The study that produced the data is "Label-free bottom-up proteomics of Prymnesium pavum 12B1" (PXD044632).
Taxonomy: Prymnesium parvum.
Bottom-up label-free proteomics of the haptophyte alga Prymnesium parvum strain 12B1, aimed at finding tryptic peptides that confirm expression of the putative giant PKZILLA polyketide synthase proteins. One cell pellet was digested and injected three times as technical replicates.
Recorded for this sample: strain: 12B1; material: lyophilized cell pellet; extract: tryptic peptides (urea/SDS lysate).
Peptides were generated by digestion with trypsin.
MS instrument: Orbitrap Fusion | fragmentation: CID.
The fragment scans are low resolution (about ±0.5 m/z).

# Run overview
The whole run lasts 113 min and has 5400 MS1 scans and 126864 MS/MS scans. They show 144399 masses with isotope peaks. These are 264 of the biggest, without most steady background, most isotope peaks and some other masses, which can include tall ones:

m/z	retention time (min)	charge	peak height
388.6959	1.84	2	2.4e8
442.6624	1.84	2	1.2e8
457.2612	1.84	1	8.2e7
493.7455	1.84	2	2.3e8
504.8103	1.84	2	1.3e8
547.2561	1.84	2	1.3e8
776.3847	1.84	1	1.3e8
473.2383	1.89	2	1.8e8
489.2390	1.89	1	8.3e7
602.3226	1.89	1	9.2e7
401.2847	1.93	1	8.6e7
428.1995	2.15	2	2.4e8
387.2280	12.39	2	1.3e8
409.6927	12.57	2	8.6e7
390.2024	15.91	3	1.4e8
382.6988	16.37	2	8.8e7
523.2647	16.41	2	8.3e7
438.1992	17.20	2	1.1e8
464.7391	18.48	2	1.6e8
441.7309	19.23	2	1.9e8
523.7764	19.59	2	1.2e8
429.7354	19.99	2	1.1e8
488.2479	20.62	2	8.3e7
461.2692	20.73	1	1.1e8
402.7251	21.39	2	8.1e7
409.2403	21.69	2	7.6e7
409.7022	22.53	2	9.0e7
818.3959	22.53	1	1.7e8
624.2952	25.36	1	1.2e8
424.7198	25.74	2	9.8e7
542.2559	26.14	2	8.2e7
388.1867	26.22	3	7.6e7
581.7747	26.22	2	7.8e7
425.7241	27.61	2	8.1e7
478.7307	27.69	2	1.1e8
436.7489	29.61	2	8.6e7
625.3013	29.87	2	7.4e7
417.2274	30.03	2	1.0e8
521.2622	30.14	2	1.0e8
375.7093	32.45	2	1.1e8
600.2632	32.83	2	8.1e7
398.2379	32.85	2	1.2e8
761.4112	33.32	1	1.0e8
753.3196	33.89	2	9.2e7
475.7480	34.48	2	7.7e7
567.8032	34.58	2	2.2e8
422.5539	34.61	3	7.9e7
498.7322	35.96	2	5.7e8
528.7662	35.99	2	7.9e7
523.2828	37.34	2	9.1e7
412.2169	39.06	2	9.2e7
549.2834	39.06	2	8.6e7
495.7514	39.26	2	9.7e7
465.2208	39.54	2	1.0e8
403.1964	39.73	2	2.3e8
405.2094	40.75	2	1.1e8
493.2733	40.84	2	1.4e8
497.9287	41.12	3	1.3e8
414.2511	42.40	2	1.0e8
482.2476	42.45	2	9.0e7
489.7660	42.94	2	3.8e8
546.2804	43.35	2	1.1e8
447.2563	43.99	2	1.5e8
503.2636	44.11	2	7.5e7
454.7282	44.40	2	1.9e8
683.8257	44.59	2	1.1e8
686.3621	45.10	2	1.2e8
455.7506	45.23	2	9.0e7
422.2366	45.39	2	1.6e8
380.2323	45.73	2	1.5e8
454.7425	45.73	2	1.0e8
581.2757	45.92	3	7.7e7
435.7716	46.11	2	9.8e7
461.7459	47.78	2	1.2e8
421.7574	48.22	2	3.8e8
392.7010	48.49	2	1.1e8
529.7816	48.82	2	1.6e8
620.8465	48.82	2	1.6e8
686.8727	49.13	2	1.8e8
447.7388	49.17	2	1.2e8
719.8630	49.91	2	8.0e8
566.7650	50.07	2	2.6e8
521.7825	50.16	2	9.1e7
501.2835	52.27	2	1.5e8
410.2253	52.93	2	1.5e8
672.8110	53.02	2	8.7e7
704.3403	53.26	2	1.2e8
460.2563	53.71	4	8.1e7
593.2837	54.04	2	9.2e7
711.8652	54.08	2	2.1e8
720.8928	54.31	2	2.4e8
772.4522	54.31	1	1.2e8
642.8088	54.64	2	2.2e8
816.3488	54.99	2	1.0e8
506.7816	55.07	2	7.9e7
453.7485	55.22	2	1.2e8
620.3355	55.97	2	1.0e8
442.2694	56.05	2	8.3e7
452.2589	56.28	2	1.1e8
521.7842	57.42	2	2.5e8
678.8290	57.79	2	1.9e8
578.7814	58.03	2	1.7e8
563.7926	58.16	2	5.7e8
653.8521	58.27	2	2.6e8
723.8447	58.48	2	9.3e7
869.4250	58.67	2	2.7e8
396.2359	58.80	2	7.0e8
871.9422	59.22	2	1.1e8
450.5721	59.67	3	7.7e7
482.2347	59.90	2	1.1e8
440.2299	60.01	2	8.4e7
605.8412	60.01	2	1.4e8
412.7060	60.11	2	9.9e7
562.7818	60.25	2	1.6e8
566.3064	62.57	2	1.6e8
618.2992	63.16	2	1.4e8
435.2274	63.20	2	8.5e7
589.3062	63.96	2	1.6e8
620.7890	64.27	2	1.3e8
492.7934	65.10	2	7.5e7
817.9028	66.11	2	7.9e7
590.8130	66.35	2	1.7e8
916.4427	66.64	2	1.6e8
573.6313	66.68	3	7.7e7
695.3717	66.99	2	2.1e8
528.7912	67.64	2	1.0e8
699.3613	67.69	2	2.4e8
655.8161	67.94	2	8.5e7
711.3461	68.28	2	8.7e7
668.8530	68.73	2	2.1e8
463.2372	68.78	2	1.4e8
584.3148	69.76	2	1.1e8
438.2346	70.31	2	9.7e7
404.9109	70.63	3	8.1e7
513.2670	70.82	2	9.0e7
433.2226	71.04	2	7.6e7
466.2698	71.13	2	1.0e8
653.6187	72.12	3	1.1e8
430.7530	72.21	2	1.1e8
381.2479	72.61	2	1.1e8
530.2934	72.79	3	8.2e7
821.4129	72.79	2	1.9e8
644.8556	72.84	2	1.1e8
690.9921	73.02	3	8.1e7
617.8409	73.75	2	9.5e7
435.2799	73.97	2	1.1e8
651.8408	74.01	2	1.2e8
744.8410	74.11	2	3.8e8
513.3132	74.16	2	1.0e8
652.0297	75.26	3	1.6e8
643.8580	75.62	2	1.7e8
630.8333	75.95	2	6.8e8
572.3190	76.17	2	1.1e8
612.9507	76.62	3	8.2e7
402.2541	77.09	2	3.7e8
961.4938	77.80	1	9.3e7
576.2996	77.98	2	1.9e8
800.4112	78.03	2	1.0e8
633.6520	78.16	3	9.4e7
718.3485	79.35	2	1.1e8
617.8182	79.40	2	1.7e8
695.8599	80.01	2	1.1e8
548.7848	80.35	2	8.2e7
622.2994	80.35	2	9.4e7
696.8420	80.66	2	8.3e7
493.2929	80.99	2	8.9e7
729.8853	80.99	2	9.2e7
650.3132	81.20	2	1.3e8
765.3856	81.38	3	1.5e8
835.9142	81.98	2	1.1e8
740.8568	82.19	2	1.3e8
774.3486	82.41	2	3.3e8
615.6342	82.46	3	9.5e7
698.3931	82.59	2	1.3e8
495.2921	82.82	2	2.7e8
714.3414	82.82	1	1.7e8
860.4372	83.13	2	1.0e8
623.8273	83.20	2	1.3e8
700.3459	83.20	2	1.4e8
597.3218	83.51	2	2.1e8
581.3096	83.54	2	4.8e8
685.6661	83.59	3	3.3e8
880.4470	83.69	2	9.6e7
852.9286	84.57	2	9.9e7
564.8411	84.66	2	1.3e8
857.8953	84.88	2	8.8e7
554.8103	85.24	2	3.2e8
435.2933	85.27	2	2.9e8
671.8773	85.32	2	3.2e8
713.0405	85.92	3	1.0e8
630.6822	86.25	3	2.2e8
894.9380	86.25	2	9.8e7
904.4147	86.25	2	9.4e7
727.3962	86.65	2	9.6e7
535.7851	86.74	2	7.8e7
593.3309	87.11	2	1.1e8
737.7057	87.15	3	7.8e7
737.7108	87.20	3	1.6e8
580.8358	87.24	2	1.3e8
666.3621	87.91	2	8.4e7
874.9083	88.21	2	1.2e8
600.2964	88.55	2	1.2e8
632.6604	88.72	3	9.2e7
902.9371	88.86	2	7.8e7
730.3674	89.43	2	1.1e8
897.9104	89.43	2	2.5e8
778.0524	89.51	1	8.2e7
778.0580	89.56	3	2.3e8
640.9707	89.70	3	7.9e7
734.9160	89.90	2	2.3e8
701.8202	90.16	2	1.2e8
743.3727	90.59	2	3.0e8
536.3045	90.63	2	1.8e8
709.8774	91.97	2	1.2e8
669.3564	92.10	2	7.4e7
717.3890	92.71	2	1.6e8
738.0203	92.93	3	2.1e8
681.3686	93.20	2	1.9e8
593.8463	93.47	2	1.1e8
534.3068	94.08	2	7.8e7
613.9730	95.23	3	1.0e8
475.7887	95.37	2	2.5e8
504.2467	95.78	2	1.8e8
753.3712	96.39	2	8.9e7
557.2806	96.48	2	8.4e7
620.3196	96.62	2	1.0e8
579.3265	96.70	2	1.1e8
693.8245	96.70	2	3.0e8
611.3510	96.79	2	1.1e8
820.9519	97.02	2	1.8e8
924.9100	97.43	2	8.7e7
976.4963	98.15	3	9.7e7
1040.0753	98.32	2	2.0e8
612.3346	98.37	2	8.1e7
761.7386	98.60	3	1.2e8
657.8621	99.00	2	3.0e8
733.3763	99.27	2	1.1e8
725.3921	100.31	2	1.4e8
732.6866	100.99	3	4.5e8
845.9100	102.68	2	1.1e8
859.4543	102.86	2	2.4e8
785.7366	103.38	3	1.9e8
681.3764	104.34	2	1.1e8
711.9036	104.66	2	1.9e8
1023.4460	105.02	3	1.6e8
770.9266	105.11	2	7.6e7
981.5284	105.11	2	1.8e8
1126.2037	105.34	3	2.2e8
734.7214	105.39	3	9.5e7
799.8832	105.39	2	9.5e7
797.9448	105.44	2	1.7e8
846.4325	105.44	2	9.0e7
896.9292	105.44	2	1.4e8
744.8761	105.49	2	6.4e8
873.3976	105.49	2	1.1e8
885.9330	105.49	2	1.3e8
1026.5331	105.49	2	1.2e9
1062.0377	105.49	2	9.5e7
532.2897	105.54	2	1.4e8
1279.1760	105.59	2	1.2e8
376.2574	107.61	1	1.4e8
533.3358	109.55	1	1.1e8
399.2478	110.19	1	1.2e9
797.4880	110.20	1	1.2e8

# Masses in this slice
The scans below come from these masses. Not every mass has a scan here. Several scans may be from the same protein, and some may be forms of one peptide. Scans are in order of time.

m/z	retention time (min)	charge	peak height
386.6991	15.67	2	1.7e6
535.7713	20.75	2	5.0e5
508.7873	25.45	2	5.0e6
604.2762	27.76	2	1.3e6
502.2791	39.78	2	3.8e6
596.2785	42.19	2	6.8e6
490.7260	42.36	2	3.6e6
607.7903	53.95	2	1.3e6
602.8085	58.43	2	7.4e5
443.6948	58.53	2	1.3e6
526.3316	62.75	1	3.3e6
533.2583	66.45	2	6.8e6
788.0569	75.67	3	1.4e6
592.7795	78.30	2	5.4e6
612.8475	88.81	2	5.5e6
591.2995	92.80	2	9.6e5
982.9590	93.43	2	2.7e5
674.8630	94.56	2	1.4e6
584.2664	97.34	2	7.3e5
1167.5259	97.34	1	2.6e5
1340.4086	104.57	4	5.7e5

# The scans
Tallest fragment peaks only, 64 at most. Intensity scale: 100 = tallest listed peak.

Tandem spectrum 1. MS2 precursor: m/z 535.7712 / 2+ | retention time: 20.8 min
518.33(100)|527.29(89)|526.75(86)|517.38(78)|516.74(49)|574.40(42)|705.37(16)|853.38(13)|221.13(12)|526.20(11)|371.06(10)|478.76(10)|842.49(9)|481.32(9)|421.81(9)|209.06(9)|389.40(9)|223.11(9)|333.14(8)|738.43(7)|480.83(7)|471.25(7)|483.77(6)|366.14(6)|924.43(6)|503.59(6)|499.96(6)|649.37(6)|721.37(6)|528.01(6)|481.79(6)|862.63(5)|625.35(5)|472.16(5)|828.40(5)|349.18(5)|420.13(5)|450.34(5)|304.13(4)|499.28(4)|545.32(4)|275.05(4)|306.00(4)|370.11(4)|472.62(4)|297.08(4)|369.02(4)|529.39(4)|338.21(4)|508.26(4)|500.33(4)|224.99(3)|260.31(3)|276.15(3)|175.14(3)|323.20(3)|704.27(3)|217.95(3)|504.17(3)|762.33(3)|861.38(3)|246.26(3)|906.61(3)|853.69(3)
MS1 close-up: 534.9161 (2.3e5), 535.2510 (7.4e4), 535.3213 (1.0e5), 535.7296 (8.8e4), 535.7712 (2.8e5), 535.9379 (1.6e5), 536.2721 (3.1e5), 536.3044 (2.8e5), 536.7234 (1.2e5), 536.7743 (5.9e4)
Peak assignments: 246.26 = y2+, 333.14 = y3+, 338.21 = a4+, 349.18 = b4-NH3+, 366.14 = b4+, 421.81 = y7++, 478.76 = y9++, 508.26 = b5-H2O+, 526.20 = b5+, 526.75 = prec-H2O++, 545.32 = y5+, 625.35 = b6+, 705.37 = y6+, 721.37 = b7-NH3+, 738.43 = b7+, 842.49 = y7+, 924.43 = b9+
Best match: NGGHC[Carbamidomethyl]VISVK [secure, 99%]

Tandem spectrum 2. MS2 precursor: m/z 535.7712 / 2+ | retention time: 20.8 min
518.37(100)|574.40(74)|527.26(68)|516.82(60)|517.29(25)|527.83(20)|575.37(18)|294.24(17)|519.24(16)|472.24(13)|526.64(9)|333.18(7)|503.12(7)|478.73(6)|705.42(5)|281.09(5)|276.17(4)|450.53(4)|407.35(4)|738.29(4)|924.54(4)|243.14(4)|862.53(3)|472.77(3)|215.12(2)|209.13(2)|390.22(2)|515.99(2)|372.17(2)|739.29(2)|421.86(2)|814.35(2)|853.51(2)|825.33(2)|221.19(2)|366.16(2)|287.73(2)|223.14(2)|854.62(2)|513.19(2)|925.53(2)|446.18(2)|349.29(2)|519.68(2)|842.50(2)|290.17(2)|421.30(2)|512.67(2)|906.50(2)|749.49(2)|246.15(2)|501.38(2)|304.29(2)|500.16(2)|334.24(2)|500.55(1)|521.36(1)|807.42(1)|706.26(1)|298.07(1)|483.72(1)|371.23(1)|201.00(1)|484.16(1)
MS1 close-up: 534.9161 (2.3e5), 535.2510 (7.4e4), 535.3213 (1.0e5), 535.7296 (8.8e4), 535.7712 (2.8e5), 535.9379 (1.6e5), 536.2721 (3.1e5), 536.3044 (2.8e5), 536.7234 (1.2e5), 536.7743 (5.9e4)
The same precursor as scan 1 and at about the same time. Recurring here: that scan's b4+, b7+, b9+, y3+, y6+, y7++ and y9++.
Peak assignments: 333.18 = y3+, 366.16 = b4+, 421.86 = y7++, 478.73 = y9++, 527.26 = prec-H2O++, 705.42 = y6+, 706.26 = y6+ isotope, 738.29 = b7+, 739.29 = b7+ isotope, 825.33 = b8+, 924.54 = b9+, 925.53 = b9+ isotope
Best match: NGGHC[Carbamidomethyl]VISVK [secure, 99%]

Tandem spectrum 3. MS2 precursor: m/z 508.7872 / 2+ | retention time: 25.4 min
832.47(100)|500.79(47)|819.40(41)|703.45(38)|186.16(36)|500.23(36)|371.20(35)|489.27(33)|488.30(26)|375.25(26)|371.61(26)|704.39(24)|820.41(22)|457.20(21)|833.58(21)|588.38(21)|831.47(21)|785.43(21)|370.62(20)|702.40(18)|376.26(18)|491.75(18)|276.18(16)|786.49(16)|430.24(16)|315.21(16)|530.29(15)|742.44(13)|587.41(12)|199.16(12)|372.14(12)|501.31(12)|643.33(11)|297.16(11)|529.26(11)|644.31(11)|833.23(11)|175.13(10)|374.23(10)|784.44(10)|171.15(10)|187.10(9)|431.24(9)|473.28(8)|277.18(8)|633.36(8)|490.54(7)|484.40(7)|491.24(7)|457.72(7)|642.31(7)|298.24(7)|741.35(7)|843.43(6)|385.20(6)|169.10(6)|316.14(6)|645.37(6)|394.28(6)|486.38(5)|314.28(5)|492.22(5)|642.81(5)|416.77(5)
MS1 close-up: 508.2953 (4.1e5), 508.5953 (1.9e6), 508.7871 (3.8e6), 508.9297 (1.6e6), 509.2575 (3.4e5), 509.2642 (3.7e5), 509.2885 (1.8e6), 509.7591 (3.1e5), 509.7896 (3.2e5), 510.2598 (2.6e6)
Peak assignments: 169.10 = b2-NH3+, 175.13 = y1+, 186.16 = b2+, 276.18 = y2+, 297.16 = b3-H2O+, 315.21 = b3+, 371.20 = b7++, 375.25 = y3+, 430.24 = b4+, 488.30 = y4+, 500.23 = prec-H2O++, 529.26 = b5+, 587.41 = y5+, 642.31 = b6+, 702.40 = y6+, 741.35 = b7+, 831.47 = y7+
Best match: GKEDVLVTR [secure, 99%]

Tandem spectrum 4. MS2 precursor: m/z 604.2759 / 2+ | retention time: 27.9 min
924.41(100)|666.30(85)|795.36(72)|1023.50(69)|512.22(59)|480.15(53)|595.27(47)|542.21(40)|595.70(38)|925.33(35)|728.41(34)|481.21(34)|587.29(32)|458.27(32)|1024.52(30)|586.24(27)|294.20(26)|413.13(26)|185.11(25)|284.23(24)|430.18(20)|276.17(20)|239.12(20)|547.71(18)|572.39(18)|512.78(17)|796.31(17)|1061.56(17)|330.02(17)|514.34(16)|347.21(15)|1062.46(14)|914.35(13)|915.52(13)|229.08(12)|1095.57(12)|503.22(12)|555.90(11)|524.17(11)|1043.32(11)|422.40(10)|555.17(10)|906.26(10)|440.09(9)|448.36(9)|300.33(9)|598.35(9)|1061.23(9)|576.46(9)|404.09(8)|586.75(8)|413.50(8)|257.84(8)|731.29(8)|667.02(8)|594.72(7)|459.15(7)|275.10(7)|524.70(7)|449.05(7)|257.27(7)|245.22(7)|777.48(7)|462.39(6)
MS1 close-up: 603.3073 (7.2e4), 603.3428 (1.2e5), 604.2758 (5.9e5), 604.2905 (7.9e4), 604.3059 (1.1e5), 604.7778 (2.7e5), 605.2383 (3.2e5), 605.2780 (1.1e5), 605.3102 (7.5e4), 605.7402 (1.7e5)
Peak assignments: 185.11 = b2+, 276.17 = y2-H2O+, 284.23 = b3+, 294.20 = y2+, 413.13 = b4+, 480.15 = y4+, 512.22 = y9++, 514.34 = a5+, 542.21 = b5+, 547.71 = y10++, 595.27 = prec-H2O++, 666.30 = y6+, 728.41 = b7+, 777.48 = y7-H2O+, 795.36 = y7+, 796.31 = y7+ isotope, 914.35 = b9+, 924.41 = y8+, 925.33 = y8+ isotope, 1023.50 = y9+, 1024.52 = y9+ isotope, 1061.56 = b10+, 1062.46 = b10+ isotope
Best match: IAVEEGEGEM[Oxidation]K [secure, 99%]

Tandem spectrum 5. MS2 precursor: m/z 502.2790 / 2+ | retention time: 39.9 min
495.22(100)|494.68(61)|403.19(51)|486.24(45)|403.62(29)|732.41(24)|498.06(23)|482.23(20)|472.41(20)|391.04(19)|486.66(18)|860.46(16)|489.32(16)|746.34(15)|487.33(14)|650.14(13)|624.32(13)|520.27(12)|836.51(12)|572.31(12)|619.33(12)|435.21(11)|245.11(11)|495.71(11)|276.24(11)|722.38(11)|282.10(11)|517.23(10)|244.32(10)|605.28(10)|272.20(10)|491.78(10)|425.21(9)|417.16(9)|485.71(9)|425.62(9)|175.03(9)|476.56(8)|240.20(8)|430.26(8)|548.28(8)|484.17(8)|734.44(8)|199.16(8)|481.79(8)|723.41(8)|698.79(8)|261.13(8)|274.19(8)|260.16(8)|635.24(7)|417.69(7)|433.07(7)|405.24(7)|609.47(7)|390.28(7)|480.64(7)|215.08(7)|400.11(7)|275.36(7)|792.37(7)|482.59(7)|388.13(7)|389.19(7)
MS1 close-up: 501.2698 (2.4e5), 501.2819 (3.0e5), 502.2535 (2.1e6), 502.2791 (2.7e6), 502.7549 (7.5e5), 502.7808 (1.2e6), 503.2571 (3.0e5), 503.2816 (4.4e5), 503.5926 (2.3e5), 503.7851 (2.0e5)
Peak assignments: no ion series assigned
Best match: unknown

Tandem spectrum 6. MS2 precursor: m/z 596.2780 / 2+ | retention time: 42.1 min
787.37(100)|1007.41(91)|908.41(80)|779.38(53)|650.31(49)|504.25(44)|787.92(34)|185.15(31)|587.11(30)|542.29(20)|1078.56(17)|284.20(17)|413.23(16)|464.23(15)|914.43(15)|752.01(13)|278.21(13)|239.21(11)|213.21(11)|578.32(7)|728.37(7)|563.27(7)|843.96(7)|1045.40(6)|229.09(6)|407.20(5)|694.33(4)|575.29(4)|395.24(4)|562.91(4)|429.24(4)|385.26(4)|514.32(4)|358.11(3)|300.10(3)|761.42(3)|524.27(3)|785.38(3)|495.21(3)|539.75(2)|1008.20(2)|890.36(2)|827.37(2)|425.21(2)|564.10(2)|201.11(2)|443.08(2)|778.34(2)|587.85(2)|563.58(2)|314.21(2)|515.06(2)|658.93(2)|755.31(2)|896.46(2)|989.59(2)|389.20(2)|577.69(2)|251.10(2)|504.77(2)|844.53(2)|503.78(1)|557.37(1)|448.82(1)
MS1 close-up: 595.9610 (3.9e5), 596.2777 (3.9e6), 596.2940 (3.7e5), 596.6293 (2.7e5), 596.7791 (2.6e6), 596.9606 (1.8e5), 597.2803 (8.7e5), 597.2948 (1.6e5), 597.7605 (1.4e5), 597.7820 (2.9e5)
Relative to scan 4, the neutral mass is about 16.00 Da lighter. Shared peaks include that scan's b2+, b3+, b4+, b5+, b7+ and b9+. Shifted by that mass: scan 4's b10+ to 1045.40, y2+ to 278.21, y4+ to 464.23, y6+ to 650.31, y7+ to 779.38.
Peak assignments: 185.15 = b2+, 278.21 = y2+, 284.20 = b3+, 385.26 = a4+, 395.24 = b4-H2O+, 407.20 = y3+, 413.23 = b4+, 464.23 = y4+, 504.25 = y9++, 514.32 = a5+, 524.27 = b5-H2O+, 539.75 = y10++, 542.29 = b5+, 575.29 = y5-H2O+, 587.11 = prec-H2O++, 650.31 = y6+, 728.37 = b7+, 761.42 = y7-H2O+, 779.38 = y7+, 785.38 = b8+, 890.36 = y8-H2O+, 896.46 = b9-H2O+, 908.41 = y8+, 914.43 = b9+, 1007.41 = y9+, 1045.40 = b10+, 1078.56 = y10+
Best match: IAVEEGEGEMK [secure, 99%]

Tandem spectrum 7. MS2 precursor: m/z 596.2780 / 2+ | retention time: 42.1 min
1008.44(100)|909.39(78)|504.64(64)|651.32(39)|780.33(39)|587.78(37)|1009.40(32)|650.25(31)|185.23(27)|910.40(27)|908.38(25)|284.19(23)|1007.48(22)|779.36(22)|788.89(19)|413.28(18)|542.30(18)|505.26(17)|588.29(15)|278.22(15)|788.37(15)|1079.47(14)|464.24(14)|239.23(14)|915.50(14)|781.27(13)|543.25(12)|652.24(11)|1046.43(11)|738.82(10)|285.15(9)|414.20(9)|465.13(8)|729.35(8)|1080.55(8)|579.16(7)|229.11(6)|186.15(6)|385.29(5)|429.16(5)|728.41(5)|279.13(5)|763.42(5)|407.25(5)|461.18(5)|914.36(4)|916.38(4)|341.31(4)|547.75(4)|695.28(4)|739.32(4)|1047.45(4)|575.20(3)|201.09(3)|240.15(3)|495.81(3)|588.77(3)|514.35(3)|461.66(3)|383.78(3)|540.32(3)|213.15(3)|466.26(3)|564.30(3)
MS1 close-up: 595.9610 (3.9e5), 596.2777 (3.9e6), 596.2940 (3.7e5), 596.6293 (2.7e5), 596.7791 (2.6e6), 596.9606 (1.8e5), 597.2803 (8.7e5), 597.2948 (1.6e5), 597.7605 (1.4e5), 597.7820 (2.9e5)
Same precursor as scan 6 and at about the same time. Recurring here: that scan's y2+, y3+, y4+, y6+, y7+, y8+, y9+ and y9++.
Peak assignments: 185.23 = b2+, 278.22 = y2+, 284.19 = b3+, 385.29 = a4+, 407.25 = y3+, 413.28 = b4+, 464.24 = y4+, 504.64 = y9++, 514.35 = a5+, 542.30 = b5+, 575.20 = y5-H2O+, 587.78 = prec-H2O++, 650.25 = y6+, 728.41 = b7+, 779.36 = y7+, 908.38 = y8+, 914.36 = b9+, 1007.48 = y9+
Best match: IAVEEGEGEMK [secure, 99%]

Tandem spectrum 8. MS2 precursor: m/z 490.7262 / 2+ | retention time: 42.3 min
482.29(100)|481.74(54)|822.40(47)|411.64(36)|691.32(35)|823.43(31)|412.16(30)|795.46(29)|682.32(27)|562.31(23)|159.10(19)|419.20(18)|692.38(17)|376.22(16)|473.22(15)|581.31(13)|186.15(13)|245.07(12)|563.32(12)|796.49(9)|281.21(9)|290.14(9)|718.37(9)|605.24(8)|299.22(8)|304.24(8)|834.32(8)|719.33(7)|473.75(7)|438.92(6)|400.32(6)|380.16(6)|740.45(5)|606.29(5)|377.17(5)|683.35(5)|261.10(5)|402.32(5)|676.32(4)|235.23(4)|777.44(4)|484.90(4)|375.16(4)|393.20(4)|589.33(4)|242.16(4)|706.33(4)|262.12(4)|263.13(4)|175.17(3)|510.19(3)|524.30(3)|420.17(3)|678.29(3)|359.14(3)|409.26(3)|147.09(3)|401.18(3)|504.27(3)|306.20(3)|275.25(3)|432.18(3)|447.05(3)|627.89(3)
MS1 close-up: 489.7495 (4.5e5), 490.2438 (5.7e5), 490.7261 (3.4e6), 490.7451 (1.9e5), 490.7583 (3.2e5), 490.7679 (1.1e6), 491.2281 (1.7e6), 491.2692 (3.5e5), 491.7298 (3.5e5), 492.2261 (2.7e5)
Peak assignments: 147.09 = y1+, 275.25 = y2+, 290.14 = b3+, 376.22 = y3+, 377.17 = y3+ isotope, 411.64 = y6++, 419.20 = b4+, 420.17 = b4+ isotope, 481.74 = prec-H2O++, 562.31 = y4+, 605.24 = b5+, 678.29 = a6+, 691.32 = y5+, 692.38 = y5+ isotope, 706.33 = b6+, 822.40 = y6+, 823.43 = y6+ isotope, 834.32 = b7+
Best match: SAMEWTQK [secure, 99%]

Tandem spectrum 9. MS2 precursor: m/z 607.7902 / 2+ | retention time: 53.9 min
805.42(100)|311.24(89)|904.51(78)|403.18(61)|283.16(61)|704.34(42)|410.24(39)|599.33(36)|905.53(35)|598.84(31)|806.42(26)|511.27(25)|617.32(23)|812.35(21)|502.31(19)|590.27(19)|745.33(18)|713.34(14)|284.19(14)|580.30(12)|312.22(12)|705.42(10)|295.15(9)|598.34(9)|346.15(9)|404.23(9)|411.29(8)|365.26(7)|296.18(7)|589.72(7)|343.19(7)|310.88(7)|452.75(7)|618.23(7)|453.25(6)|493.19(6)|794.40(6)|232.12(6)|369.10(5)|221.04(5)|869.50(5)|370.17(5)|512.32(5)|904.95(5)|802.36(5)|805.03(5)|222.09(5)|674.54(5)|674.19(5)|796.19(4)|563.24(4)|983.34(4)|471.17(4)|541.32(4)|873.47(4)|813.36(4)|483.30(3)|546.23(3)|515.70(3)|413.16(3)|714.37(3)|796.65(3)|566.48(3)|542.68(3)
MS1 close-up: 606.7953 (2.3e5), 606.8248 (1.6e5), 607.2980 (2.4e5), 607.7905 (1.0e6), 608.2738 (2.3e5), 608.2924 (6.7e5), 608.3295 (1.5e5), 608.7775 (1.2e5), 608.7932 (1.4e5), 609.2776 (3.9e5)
Peak assignments: 232.12 = y2+, 283.16 = a2+, 311.24 = b2+, 346.15 = y3+, 403.18 = y4+, 404.23 = y4+ isotope, 410.24 = b3+, 411.29 = b3+ isotope, 452.75 = y9++, 483.30 = a4+, 493.19 = b4-H2O+, 502.31 = y5+, 511.27 = b4+, 512.32 = b4+ isotope, 580.30 = b5-H2O+, 598.34 = b5+, 598.84 = prec-H2O++, 617.32 = y6+, 618.23 = y6+ isotope, 704.34 = y7+, 705.42 = y7+ isotope, 713.34 = b6+, 714.37 = b6+ isotope, 794.40 = b7-H2O+, 805.42 = y8+, 806.42 = y8+ isotope, 812.35 = b7+, 813.36 = b7+ isotope, 869.50 = b8+, 904.51 = y9+
Best match: YFVTSDVGNGR [secure, 99%]

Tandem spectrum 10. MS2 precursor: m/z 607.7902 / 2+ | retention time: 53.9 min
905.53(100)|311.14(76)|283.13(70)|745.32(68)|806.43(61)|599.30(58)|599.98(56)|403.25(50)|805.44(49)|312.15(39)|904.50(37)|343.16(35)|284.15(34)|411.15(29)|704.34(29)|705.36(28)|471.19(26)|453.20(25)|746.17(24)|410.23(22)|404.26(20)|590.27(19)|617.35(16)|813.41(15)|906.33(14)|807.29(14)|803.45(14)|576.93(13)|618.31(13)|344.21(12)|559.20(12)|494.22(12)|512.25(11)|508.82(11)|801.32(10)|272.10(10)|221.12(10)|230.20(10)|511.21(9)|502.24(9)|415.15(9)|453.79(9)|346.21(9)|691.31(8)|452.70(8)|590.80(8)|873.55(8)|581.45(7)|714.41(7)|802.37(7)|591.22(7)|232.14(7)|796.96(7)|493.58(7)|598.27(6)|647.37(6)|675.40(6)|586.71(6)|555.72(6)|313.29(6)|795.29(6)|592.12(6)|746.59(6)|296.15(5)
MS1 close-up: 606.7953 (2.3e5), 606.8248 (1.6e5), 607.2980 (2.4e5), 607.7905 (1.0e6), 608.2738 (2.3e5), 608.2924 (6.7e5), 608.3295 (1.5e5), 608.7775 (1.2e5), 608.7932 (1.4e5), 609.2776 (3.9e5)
Same precursor as scan 9 and at about the same time. Recurring here: scan 9's y3+, y4+, y5+, y6+, y7+, y8+, y9+ and y9++.
Peak assignments: 232.14 = y2+, 283.13 = a2+, 311.14 = b2+, 346.21 = y3+, 403.25 = y4+, 410.23 = b3+, 452.70 = y9++, 502.24 = y5+, 511.21 = b4+, 598.27 = b5+, 617.35 = y6+, 704.34 = y7+, 805.44 = y8+, 904.50 = y9+
Best match: YFVTSDVGNGR [secure, 99%]

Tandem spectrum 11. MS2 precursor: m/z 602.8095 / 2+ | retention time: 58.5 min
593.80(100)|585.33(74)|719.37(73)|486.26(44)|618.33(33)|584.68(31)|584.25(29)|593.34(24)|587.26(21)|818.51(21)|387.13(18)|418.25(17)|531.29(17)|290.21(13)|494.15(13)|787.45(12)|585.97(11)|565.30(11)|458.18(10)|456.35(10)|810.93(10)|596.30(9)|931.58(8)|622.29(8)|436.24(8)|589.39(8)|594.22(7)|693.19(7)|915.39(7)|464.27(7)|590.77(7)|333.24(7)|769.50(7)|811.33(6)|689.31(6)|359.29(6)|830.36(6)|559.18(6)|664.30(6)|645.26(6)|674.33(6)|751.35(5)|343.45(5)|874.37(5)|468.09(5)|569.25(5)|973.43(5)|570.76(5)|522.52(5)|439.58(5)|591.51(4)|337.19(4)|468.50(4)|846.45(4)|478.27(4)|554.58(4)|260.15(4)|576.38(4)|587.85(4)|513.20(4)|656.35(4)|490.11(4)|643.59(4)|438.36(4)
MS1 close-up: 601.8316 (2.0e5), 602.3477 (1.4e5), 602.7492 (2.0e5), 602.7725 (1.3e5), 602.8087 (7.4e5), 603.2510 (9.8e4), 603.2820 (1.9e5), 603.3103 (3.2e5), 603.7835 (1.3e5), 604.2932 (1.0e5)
Peak assignments: 290.21 = y2+, 359.29 = a4+, 387.13 = b4+, 418.25 = y3+, 486.26 = b5+, 513.20 = y4-H2O+, 531.29 = y4+, 565.30 = y10-H2O++, 569.25 = b6-H2O+, 587.26 = b6+, 593.80 = prec-H2O++, 618.33 = y5+, 656.35 = b7-H2O+, 674.33 = b7+, 719.37 = y6+, 769.50 = b8-H2O+, 787.45 = b8+, 818.51 = y7+, 931.58 = y8+
Best match: GSELVTSLQDR [secure, 99%]

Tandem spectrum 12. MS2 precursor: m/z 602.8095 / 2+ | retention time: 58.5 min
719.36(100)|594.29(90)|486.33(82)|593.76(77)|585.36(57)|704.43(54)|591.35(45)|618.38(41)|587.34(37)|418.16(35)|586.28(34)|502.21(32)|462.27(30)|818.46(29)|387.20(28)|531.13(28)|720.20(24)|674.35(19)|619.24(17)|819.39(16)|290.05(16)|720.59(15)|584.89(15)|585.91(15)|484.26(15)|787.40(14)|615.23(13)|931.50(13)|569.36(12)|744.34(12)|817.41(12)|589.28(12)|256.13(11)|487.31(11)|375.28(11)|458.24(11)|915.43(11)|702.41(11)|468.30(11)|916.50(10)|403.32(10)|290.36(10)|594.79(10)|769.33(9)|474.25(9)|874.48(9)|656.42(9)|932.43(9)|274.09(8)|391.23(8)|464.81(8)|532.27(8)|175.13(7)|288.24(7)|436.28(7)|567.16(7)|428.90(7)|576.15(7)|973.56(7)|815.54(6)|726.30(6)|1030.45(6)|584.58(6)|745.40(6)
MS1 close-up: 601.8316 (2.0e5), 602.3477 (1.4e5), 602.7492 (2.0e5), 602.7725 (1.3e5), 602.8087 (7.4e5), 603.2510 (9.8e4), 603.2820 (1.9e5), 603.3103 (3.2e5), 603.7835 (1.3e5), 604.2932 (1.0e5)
The same precursor as scan 11 and at about the same time. The peaks in common include that scan's b7+, b8+, y2+, y3+, y5+, y6+, y7+ and y8+.
Peak assignments: 175.13 = y1+, 256.13 = b3-H2O+, 274.09 = b3+, 290.05 = y2+, 387.20 = b4+, 418.16 = y3+, 468.30 = b5-H2O+, 486.33 = b5+, 487.31 = b5+ isotope, 569.36 = b6-H2O+, 587.34 = b6+, 594.29 = prec-H2O++, 618.38 = y5+, 619.24 = y5+ isotope, 656.42 = b7-H2O+, 674.35 = b7+, 719.36 = y6+, 720.20 = y6+ isotope, 769.33 = b8-H2O+, 787.40 = b8+, 818.46 = y7+, 819.39 = y7+ isotope, 915.43 = b9+, 931.50 = y8+, 932.43 = y8+ isotope, 1030.45 = b10+
Best match: GSELVTSLQDR [secure, 99%]

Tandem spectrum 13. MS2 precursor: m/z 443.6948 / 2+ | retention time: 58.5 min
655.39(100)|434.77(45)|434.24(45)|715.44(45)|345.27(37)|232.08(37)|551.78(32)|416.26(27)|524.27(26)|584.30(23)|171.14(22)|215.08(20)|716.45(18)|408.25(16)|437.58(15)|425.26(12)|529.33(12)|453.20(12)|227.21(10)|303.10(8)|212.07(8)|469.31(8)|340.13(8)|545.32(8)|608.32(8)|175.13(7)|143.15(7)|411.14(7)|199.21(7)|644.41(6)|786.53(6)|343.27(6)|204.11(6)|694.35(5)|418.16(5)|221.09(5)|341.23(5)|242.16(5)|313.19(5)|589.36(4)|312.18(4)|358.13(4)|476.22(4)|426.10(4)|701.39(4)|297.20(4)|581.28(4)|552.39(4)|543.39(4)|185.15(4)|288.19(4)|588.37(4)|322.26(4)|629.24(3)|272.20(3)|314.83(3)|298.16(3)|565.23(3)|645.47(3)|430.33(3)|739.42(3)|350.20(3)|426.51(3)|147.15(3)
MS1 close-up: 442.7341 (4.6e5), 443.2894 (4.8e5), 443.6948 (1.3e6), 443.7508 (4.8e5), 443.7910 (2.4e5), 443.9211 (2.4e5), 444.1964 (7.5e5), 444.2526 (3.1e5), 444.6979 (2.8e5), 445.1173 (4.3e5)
Peak assignments: 175.13 = y1+, 204.11 = a2+, 215.08 = b2-NH3+, 232.08 = b2+, 303.10 = b3+, 322.26 = y2+, 408.25 = y6++, 418.16 = b4+, 434.77 = prec-H2O++, 469.31 = y3+, 565.23 = b5+, 584.30 = y4+, 655.39 = y5+, 694.35 = b6-H2O+
Best match: AC[Carbamidomethyl]ADFFR [secure, 99%]

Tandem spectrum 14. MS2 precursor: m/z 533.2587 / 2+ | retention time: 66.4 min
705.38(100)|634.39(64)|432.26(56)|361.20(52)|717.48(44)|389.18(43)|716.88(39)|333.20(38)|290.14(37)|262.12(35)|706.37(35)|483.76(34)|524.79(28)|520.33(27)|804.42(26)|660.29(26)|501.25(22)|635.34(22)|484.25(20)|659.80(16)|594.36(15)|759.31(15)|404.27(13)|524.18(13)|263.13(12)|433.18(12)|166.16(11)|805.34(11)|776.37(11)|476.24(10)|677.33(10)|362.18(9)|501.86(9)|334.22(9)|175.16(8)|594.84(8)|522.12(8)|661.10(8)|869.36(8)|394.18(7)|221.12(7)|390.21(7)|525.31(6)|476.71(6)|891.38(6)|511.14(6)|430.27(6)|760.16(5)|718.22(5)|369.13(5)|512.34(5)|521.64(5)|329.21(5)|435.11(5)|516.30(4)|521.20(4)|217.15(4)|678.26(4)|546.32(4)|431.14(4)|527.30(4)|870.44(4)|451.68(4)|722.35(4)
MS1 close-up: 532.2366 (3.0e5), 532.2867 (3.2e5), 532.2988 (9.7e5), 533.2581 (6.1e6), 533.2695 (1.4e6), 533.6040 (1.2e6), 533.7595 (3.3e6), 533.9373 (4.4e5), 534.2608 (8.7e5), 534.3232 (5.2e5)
Peak assignments: 175.16 = y1+, 262.12 = b3+, 290.14 = y2+, 333.20 = a4+, 361.20 = b4+, 362.18 = b4+ isotope, 389.18 = y3+, 390.21 = y3+ isotope, 404.27 = a5+, 432.26 = b5+, 433.18 = b5+ isotope, 476.24 = y8++, 520.33 = y4+, 521.20 = y4+ isotope, 524.18 = prec-H2O++, 546.32 = b6+, 634.39 = y5+, 635.34 = y5+ isotope, 660.29 = b7-NH3+, 661.10 = b7-NH3+ isotope, 677.33 = b7+, 678.26 = b7+ isotope, 705.38 = y6+, 706.37 = y6+ isotope, 759.31 = b8-NH3+, 760.16 = b8-NH3+ isotope, 776.37 = b8+, 804.42 = y7+, 805.34 = y7+ isotope, 891.38 = b9+
Best match: GGFVANMVDR [secure, 99%]

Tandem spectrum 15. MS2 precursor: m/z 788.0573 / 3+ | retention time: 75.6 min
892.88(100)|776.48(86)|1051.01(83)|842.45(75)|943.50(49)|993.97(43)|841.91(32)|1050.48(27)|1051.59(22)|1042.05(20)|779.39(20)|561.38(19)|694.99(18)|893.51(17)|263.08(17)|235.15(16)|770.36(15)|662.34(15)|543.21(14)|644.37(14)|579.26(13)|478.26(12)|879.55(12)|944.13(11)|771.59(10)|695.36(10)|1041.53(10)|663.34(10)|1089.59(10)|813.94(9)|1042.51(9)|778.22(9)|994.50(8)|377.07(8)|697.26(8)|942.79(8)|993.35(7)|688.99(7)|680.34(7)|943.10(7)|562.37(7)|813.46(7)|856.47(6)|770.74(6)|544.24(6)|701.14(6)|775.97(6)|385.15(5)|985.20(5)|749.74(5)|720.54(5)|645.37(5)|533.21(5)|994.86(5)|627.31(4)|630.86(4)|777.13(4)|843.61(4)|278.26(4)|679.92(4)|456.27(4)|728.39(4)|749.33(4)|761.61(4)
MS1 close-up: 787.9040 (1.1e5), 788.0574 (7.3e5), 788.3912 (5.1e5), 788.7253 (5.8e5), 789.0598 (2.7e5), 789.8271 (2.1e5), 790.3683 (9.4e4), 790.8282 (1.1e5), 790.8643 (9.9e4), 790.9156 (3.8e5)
Peak assignments: 235.15 = a2+, 263.08 = b2+, 377.07 = b3+, 478.26 = b4+, 533.21 = y5+, 579.26 = b5+, 644.37 = y6-H2O+, 662.34 = y6+, 680.34 = b6+, 697.26 = b13++, 778.22 = y14++, 813.46 = y15++, 841.91 = y16++, 856.47 = y8+, 892.88 = y17++, 943.10 = y18++, 944.13 = b18++, 993.97 = y19++, 1041.53 = y20-H2O++, 1051.01 = y20++
Best match: VYNTTTGAC[Carbamidomethyl]QAILIGHEGEISK [secure, 99%]

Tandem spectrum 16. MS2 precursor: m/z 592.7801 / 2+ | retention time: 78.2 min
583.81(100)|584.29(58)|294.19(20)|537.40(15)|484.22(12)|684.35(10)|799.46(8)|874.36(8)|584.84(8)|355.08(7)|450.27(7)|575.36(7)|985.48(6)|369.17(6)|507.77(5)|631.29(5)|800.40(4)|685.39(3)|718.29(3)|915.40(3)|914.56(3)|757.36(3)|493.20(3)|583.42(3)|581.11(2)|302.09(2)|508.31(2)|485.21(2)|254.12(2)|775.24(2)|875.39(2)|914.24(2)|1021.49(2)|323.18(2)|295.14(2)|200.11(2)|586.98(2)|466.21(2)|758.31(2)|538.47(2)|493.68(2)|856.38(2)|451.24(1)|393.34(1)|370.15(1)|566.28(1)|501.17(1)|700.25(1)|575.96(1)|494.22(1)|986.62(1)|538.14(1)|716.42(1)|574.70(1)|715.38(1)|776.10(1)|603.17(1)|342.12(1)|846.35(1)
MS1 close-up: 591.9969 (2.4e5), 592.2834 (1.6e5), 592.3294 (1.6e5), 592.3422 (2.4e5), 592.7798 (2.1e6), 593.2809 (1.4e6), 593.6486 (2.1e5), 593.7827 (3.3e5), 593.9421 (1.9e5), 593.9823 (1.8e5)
Peak assignments: 254.12 = b3-NH3+, 294.19 = y2+, 369.17 = b4-NH3+, 370.15 = b4-NH3+ isotope, 450.27 = y4+, 451.24 = y4+ isotope, 484.22 = b5-NH3+, 485.21 = b5-NH3+ isotope, 493.20 = y9++, 537.40 = y5+, 583.81 = prec-H2O++, 631.29 = b6-NH3+, 684.35 = y6+, 685.39 = y6+ isotope, 718.29 = b7-NH3+, 775.24 = b8-NH3+, 776.10 = b8-NH3+ isotope, 799.46 = y7+, 800.40 = y7+ isotope, 874.36 = b9-NH3+, 875.39 = b9-NH3+ isotope, 914.56 = y8+, 985.48 = y9+, 986.62 = y9+ isotope
Best match: QAADDFSGVFK [secure, 99%]

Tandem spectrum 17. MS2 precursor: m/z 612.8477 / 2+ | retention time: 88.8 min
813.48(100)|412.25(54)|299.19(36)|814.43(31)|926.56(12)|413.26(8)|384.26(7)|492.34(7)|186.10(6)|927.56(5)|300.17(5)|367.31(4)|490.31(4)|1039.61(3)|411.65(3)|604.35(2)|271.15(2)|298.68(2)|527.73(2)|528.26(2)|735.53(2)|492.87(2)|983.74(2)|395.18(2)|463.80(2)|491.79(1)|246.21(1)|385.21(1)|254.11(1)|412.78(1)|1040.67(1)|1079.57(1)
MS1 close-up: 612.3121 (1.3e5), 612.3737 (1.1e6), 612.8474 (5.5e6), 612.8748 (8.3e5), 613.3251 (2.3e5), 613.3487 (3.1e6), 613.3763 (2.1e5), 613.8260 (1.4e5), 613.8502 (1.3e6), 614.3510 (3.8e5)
Peak assignments: 186.10 = b2+, 246.21 = y2+, 271.15 = a3+, 299.19 = b3+, 384.26 = a4+, 412.25 = b4+, 490.31 = y4+, 492.34 = b5-NH3+, 735.53 = b7+, 813.48 = y7+, 814.43 = y7+ isotope, 926.56 = y8+, 927.56 = y8+ isotope, 1039.61 = y9+, 1040.67 = y9+ isotope
Best match: ANIIPIIEDAR [secure, 99%]

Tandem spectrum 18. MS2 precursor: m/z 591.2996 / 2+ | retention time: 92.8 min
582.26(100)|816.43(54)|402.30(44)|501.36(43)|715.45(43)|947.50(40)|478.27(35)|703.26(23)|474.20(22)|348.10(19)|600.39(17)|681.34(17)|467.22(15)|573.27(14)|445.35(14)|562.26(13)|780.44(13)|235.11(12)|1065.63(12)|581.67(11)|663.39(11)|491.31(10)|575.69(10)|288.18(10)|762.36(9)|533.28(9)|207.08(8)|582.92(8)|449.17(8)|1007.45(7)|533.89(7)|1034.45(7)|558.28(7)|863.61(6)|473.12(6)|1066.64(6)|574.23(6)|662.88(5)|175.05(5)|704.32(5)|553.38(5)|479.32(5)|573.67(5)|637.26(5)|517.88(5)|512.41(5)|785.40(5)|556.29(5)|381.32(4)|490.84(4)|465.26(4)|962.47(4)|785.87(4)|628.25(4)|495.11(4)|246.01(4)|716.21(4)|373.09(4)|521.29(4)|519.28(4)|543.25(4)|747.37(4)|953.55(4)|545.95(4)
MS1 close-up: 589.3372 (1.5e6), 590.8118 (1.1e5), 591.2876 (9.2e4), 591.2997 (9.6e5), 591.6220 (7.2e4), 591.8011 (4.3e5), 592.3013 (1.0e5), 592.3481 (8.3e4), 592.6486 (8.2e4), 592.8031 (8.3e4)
Peak assignments: 175.05 = y1+, 207.08 = a2+, 235.11 = b2+, 288.18 = y2+, 348.10 = b3-H2O+, 402.30 = y3+, 449.17 = b4-H2O+, 467.22 = b4+, 474.20 = y8++, 501.36 = y4+, 517.88 = y9++, 600.39 = y5+, 663.39 = b6-H2O+, 681.34 = b6+, 715.45 = y6+, 762.36 = b7-H2O+, 780.44 = b7+, 816.43 = y7+, 947.50 = y8+, 1007.45 = b9+
Best match: FSMTDVVNIR [secure, 99%]

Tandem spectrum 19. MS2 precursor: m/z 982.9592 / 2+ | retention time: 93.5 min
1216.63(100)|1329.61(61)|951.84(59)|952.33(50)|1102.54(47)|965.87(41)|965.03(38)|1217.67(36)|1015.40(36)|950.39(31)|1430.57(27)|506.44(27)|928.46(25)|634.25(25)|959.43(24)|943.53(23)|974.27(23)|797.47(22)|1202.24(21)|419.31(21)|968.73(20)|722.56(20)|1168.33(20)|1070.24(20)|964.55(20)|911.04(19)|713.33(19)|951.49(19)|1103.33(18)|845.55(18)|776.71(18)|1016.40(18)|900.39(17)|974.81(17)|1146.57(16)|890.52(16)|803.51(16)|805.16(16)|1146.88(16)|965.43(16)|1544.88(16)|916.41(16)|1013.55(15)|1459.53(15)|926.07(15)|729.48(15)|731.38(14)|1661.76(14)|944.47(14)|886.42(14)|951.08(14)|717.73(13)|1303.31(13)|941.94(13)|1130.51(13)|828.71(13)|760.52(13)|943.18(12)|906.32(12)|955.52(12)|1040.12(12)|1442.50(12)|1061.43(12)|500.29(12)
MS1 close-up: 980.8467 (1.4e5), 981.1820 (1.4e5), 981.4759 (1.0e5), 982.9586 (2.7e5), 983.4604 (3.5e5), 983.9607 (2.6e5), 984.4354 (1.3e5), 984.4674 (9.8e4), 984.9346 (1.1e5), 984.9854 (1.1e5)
Peak assignments: 419.31 = y3+, 506.44 = y4+, 634.25 = y5+, 731.38 = b7-H2O+, 797.47 = y6+, 845.55 = b8-H2O+, 928.46 = y7+, 950.39 = b9+, 974.27 = prec-H2O++, 1015.40 = y8+, 1016.40 = y8+ isotope, 1102.54 = y9+, 1216.63 = y10+, 1217.67 = y10+ isotope, 1329.61 = y11+, 1430.57 = y12+, 1459.53 = b13+, 1544.88 = y13+
Best match: FATTNTLNSSMYQSMLR [secure, 99%]

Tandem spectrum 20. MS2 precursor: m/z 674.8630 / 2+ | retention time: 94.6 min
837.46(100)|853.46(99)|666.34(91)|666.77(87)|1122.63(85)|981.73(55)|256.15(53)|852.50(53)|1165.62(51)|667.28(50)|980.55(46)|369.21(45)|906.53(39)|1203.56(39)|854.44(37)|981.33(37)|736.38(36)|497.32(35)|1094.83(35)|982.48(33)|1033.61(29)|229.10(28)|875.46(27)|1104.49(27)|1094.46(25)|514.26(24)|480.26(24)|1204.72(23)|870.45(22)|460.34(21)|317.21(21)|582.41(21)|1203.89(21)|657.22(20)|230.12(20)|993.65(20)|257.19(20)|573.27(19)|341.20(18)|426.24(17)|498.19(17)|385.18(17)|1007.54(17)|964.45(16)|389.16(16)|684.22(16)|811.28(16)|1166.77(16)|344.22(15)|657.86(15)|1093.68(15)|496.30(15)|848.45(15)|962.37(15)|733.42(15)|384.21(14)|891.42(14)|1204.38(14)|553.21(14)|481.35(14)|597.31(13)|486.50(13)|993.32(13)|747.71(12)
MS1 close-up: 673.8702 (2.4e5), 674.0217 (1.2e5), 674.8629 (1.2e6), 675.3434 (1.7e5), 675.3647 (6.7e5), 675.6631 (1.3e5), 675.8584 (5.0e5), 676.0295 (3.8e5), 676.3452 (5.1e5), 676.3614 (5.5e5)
Peak assignments: 256.15 = b3+, 317.21 = y3+, 341.20 = a4+, 369.21 = b4+, 480.26 = y4+ or b5-NH3+, 497.32 = b5+, 666.34 = y6+, 852.50 = y7+, 980.55 = y8+, 1093.68 = y9+
Best match: AIALQWDAYAVK [secure, 99%]

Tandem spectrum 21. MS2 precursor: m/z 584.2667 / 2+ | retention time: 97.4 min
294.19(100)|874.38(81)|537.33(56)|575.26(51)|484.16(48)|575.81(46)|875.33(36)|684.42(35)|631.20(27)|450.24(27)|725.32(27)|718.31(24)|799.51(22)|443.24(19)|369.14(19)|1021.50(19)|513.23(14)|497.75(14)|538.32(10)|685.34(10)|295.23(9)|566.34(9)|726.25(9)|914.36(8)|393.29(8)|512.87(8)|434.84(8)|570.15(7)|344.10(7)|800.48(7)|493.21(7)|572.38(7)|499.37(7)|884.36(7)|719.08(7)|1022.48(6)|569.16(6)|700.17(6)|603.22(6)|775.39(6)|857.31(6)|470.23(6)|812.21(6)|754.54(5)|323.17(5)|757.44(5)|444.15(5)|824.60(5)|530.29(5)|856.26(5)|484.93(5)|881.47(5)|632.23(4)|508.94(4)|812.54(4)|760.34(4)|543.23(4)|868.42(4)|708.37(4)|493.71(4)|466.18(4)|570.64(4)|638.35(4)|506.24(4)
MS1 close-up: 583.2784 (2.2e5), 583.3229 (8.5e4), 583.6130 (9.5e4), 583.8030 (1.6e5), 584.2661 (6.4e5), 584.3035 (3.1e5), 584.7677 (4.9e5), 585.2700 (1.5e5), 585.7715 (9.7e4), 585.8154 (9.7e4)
Against scan 16, the neutral mass is about 17.03 Da lighter. The peaks in common include scan 16's y2+, y4+, y5+, y6+, y7+, y8+ and y9++.
Peak assignments: 294.19 = y2+, 369.14 = b4+, 393.29 = y3+, 450.24 = y4+, 466.18 = b5-H2O+, 484.16 = b5+, 493.21 = y9++, 537.33 = y5+, 538.32 = y5+ isotope, 575.26 = prec-H2O++, 603.22 = a6+, 631.20 = b6+, 632.23 = b6+ isotope, 684.42 = y6+, 685.34 = y6+ isotope, 718.31 = b7+, 775.39 = b8+, 799.51 = y7+, 800.48 = y7+ isotope, 857.31 = b9-NH3+, 874.38 = b9+, 875.33 = b9+ isotope, 914.36 = y8+, 1021.50 = b10+, 1022.48 = b10+ isotope
Best match: [Gln->pyro-Glu]-QAADDFSGVFK [secure, 99%]

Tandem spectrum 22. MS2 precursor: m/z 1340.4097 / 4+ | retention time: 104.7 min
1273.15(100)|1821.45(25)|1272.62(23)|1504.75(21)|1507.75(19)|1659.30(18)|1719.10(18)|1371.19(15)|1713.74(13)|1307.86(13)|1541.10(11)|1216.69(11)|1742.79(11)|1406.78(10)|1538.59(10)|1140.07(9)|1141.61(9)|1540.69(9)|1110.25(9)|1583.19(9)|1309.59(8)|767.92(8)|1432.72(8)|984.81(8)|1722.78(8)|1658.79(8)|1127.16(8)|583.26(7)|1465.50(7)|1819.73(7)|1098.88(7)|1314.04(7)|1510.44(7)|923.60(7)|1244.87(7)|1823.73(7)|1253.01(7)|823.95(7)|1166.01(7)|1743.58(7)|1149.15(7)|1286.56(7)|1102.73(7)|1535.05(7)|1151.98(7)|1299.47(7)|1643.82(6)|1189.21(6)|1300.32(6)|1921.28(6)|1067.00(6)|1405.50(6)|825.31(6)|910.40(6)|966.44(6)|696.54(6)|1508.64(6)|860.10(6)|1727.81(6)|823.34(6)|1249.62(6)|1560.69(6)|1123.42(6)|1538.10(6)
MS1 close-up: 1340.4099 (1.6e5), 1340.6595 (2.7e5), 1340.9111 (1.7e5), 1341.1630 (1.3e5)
Peak assignments: no ion series assigned
Best match: no confident match

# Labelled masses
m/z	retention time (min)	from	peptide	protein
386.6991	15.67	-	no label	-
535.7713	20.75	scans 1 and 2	NGGHC[Carbamidomethyl]VISVK	rRNA 2'-O-methyltransferase fibrillarin (A0AB34J2Q3)
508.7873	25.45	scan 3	GKEDVLVTR	rRNA 2'-O-methyltransferase fibrillarin (A0AB34J2Q3)
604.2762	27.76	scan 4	IAVEEGEGEM[Oxidation]K	rRNA 2'-O-methyltransferase fibrillarin (A0AB34J2Q3)
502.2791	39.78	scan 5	no label	-
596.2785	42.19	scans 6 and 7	IAVEEGEGEMK	rRNA 2'-O-methyltransferase fibrillarin (A0AB34J2Q3)
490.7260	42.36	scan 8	SAMEWTQK	Uncharacterized protein (A0AB34JXC7)
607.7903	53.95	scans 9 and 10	YFVTSDVGNGR	FAD-binding domain-containing protein (A0AB34JWZ8)
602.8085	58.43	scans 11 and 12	GSELVTSLQDR	Spermatogenesis-associated protein 4 (A0AB34II94)
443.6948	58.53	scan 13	AC[Carbamidomethyl]ADFFR	FAD-binding domain-containing protein (A0AB34JWZ8)
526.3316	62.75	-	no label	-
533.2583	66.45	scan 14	GGFVANMVDR	Uncharacterized protein (A0AB34JXC7)
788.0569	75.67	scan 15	VYNTTTGAC[Carbamidomethyl]QAILIGHEGEISK	Dynein assembly factor with WD repeat domains 1 (A0AB34IC54)
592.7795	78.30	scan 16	QAADDFSGVFK	Uncharacterized protein (A0AB34JXC7)
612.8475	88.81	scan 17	ANIIPIIEDAR	rRNA 2'-O-methyltransferase fibrillarin (A0AB34J2Q3)
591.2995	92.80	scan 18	FSMTDVVNIR	FAD-binding domain-containing protein (A0AB34JWZ8)
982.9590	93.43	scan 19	FATTNTLNSSMYQSMLR	Spermatogenesis-associated protein 4 (A0AB34II94)
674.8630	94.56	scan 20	AIALQWDAYAVK	Uncharacterized protein (A0AB34JXC7)
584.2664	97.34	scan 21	[Gln->pyro-Glu]-QAADDFSGVFK	Uncharacterized protein (A0AB34JXC7)
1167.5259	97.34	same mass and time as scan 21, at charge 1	[Gln->pyro-Glu]-QAADDFSGVFK	Uncharacterized protein (A0AB34JXC7)
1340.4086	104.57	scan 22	no label	-

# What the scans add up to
- Scans 1, 2, 3, 4, 6, 7 and 17: 4 peptides of rRNA 2'-O-methyltransferase fibrillarin (AB1Y20_006430, A0AB34J2Q3). These scans cover residues 148-156, 170-180, 259-269 and 307-316 of its 373 residues.
- Scans 8, 14, 16, 20 and 21: 4 peptides of Uncharacterized protein (AB1Y20_015497, A0AB34JXC7). These scans cover residues 12-22, 151-160, 253-264 and 269-276 of its 314 residues.
- Scans 9, 10, 13 and 18: 3 peptides of FAD-binding domain-containing protein (AB1Y20_020222, A0AB34JWZ8). These scans cover residues 128-137, 156-162 and 291-301 of its 307 residues.
- Scans 11, 12 and 19: 2 peptides of Spermatogenesis-associated protein 4 (AB1Y20_013599, A0AB34II94). These scans cover residues 147-157 and 186-202 of its 748 residues.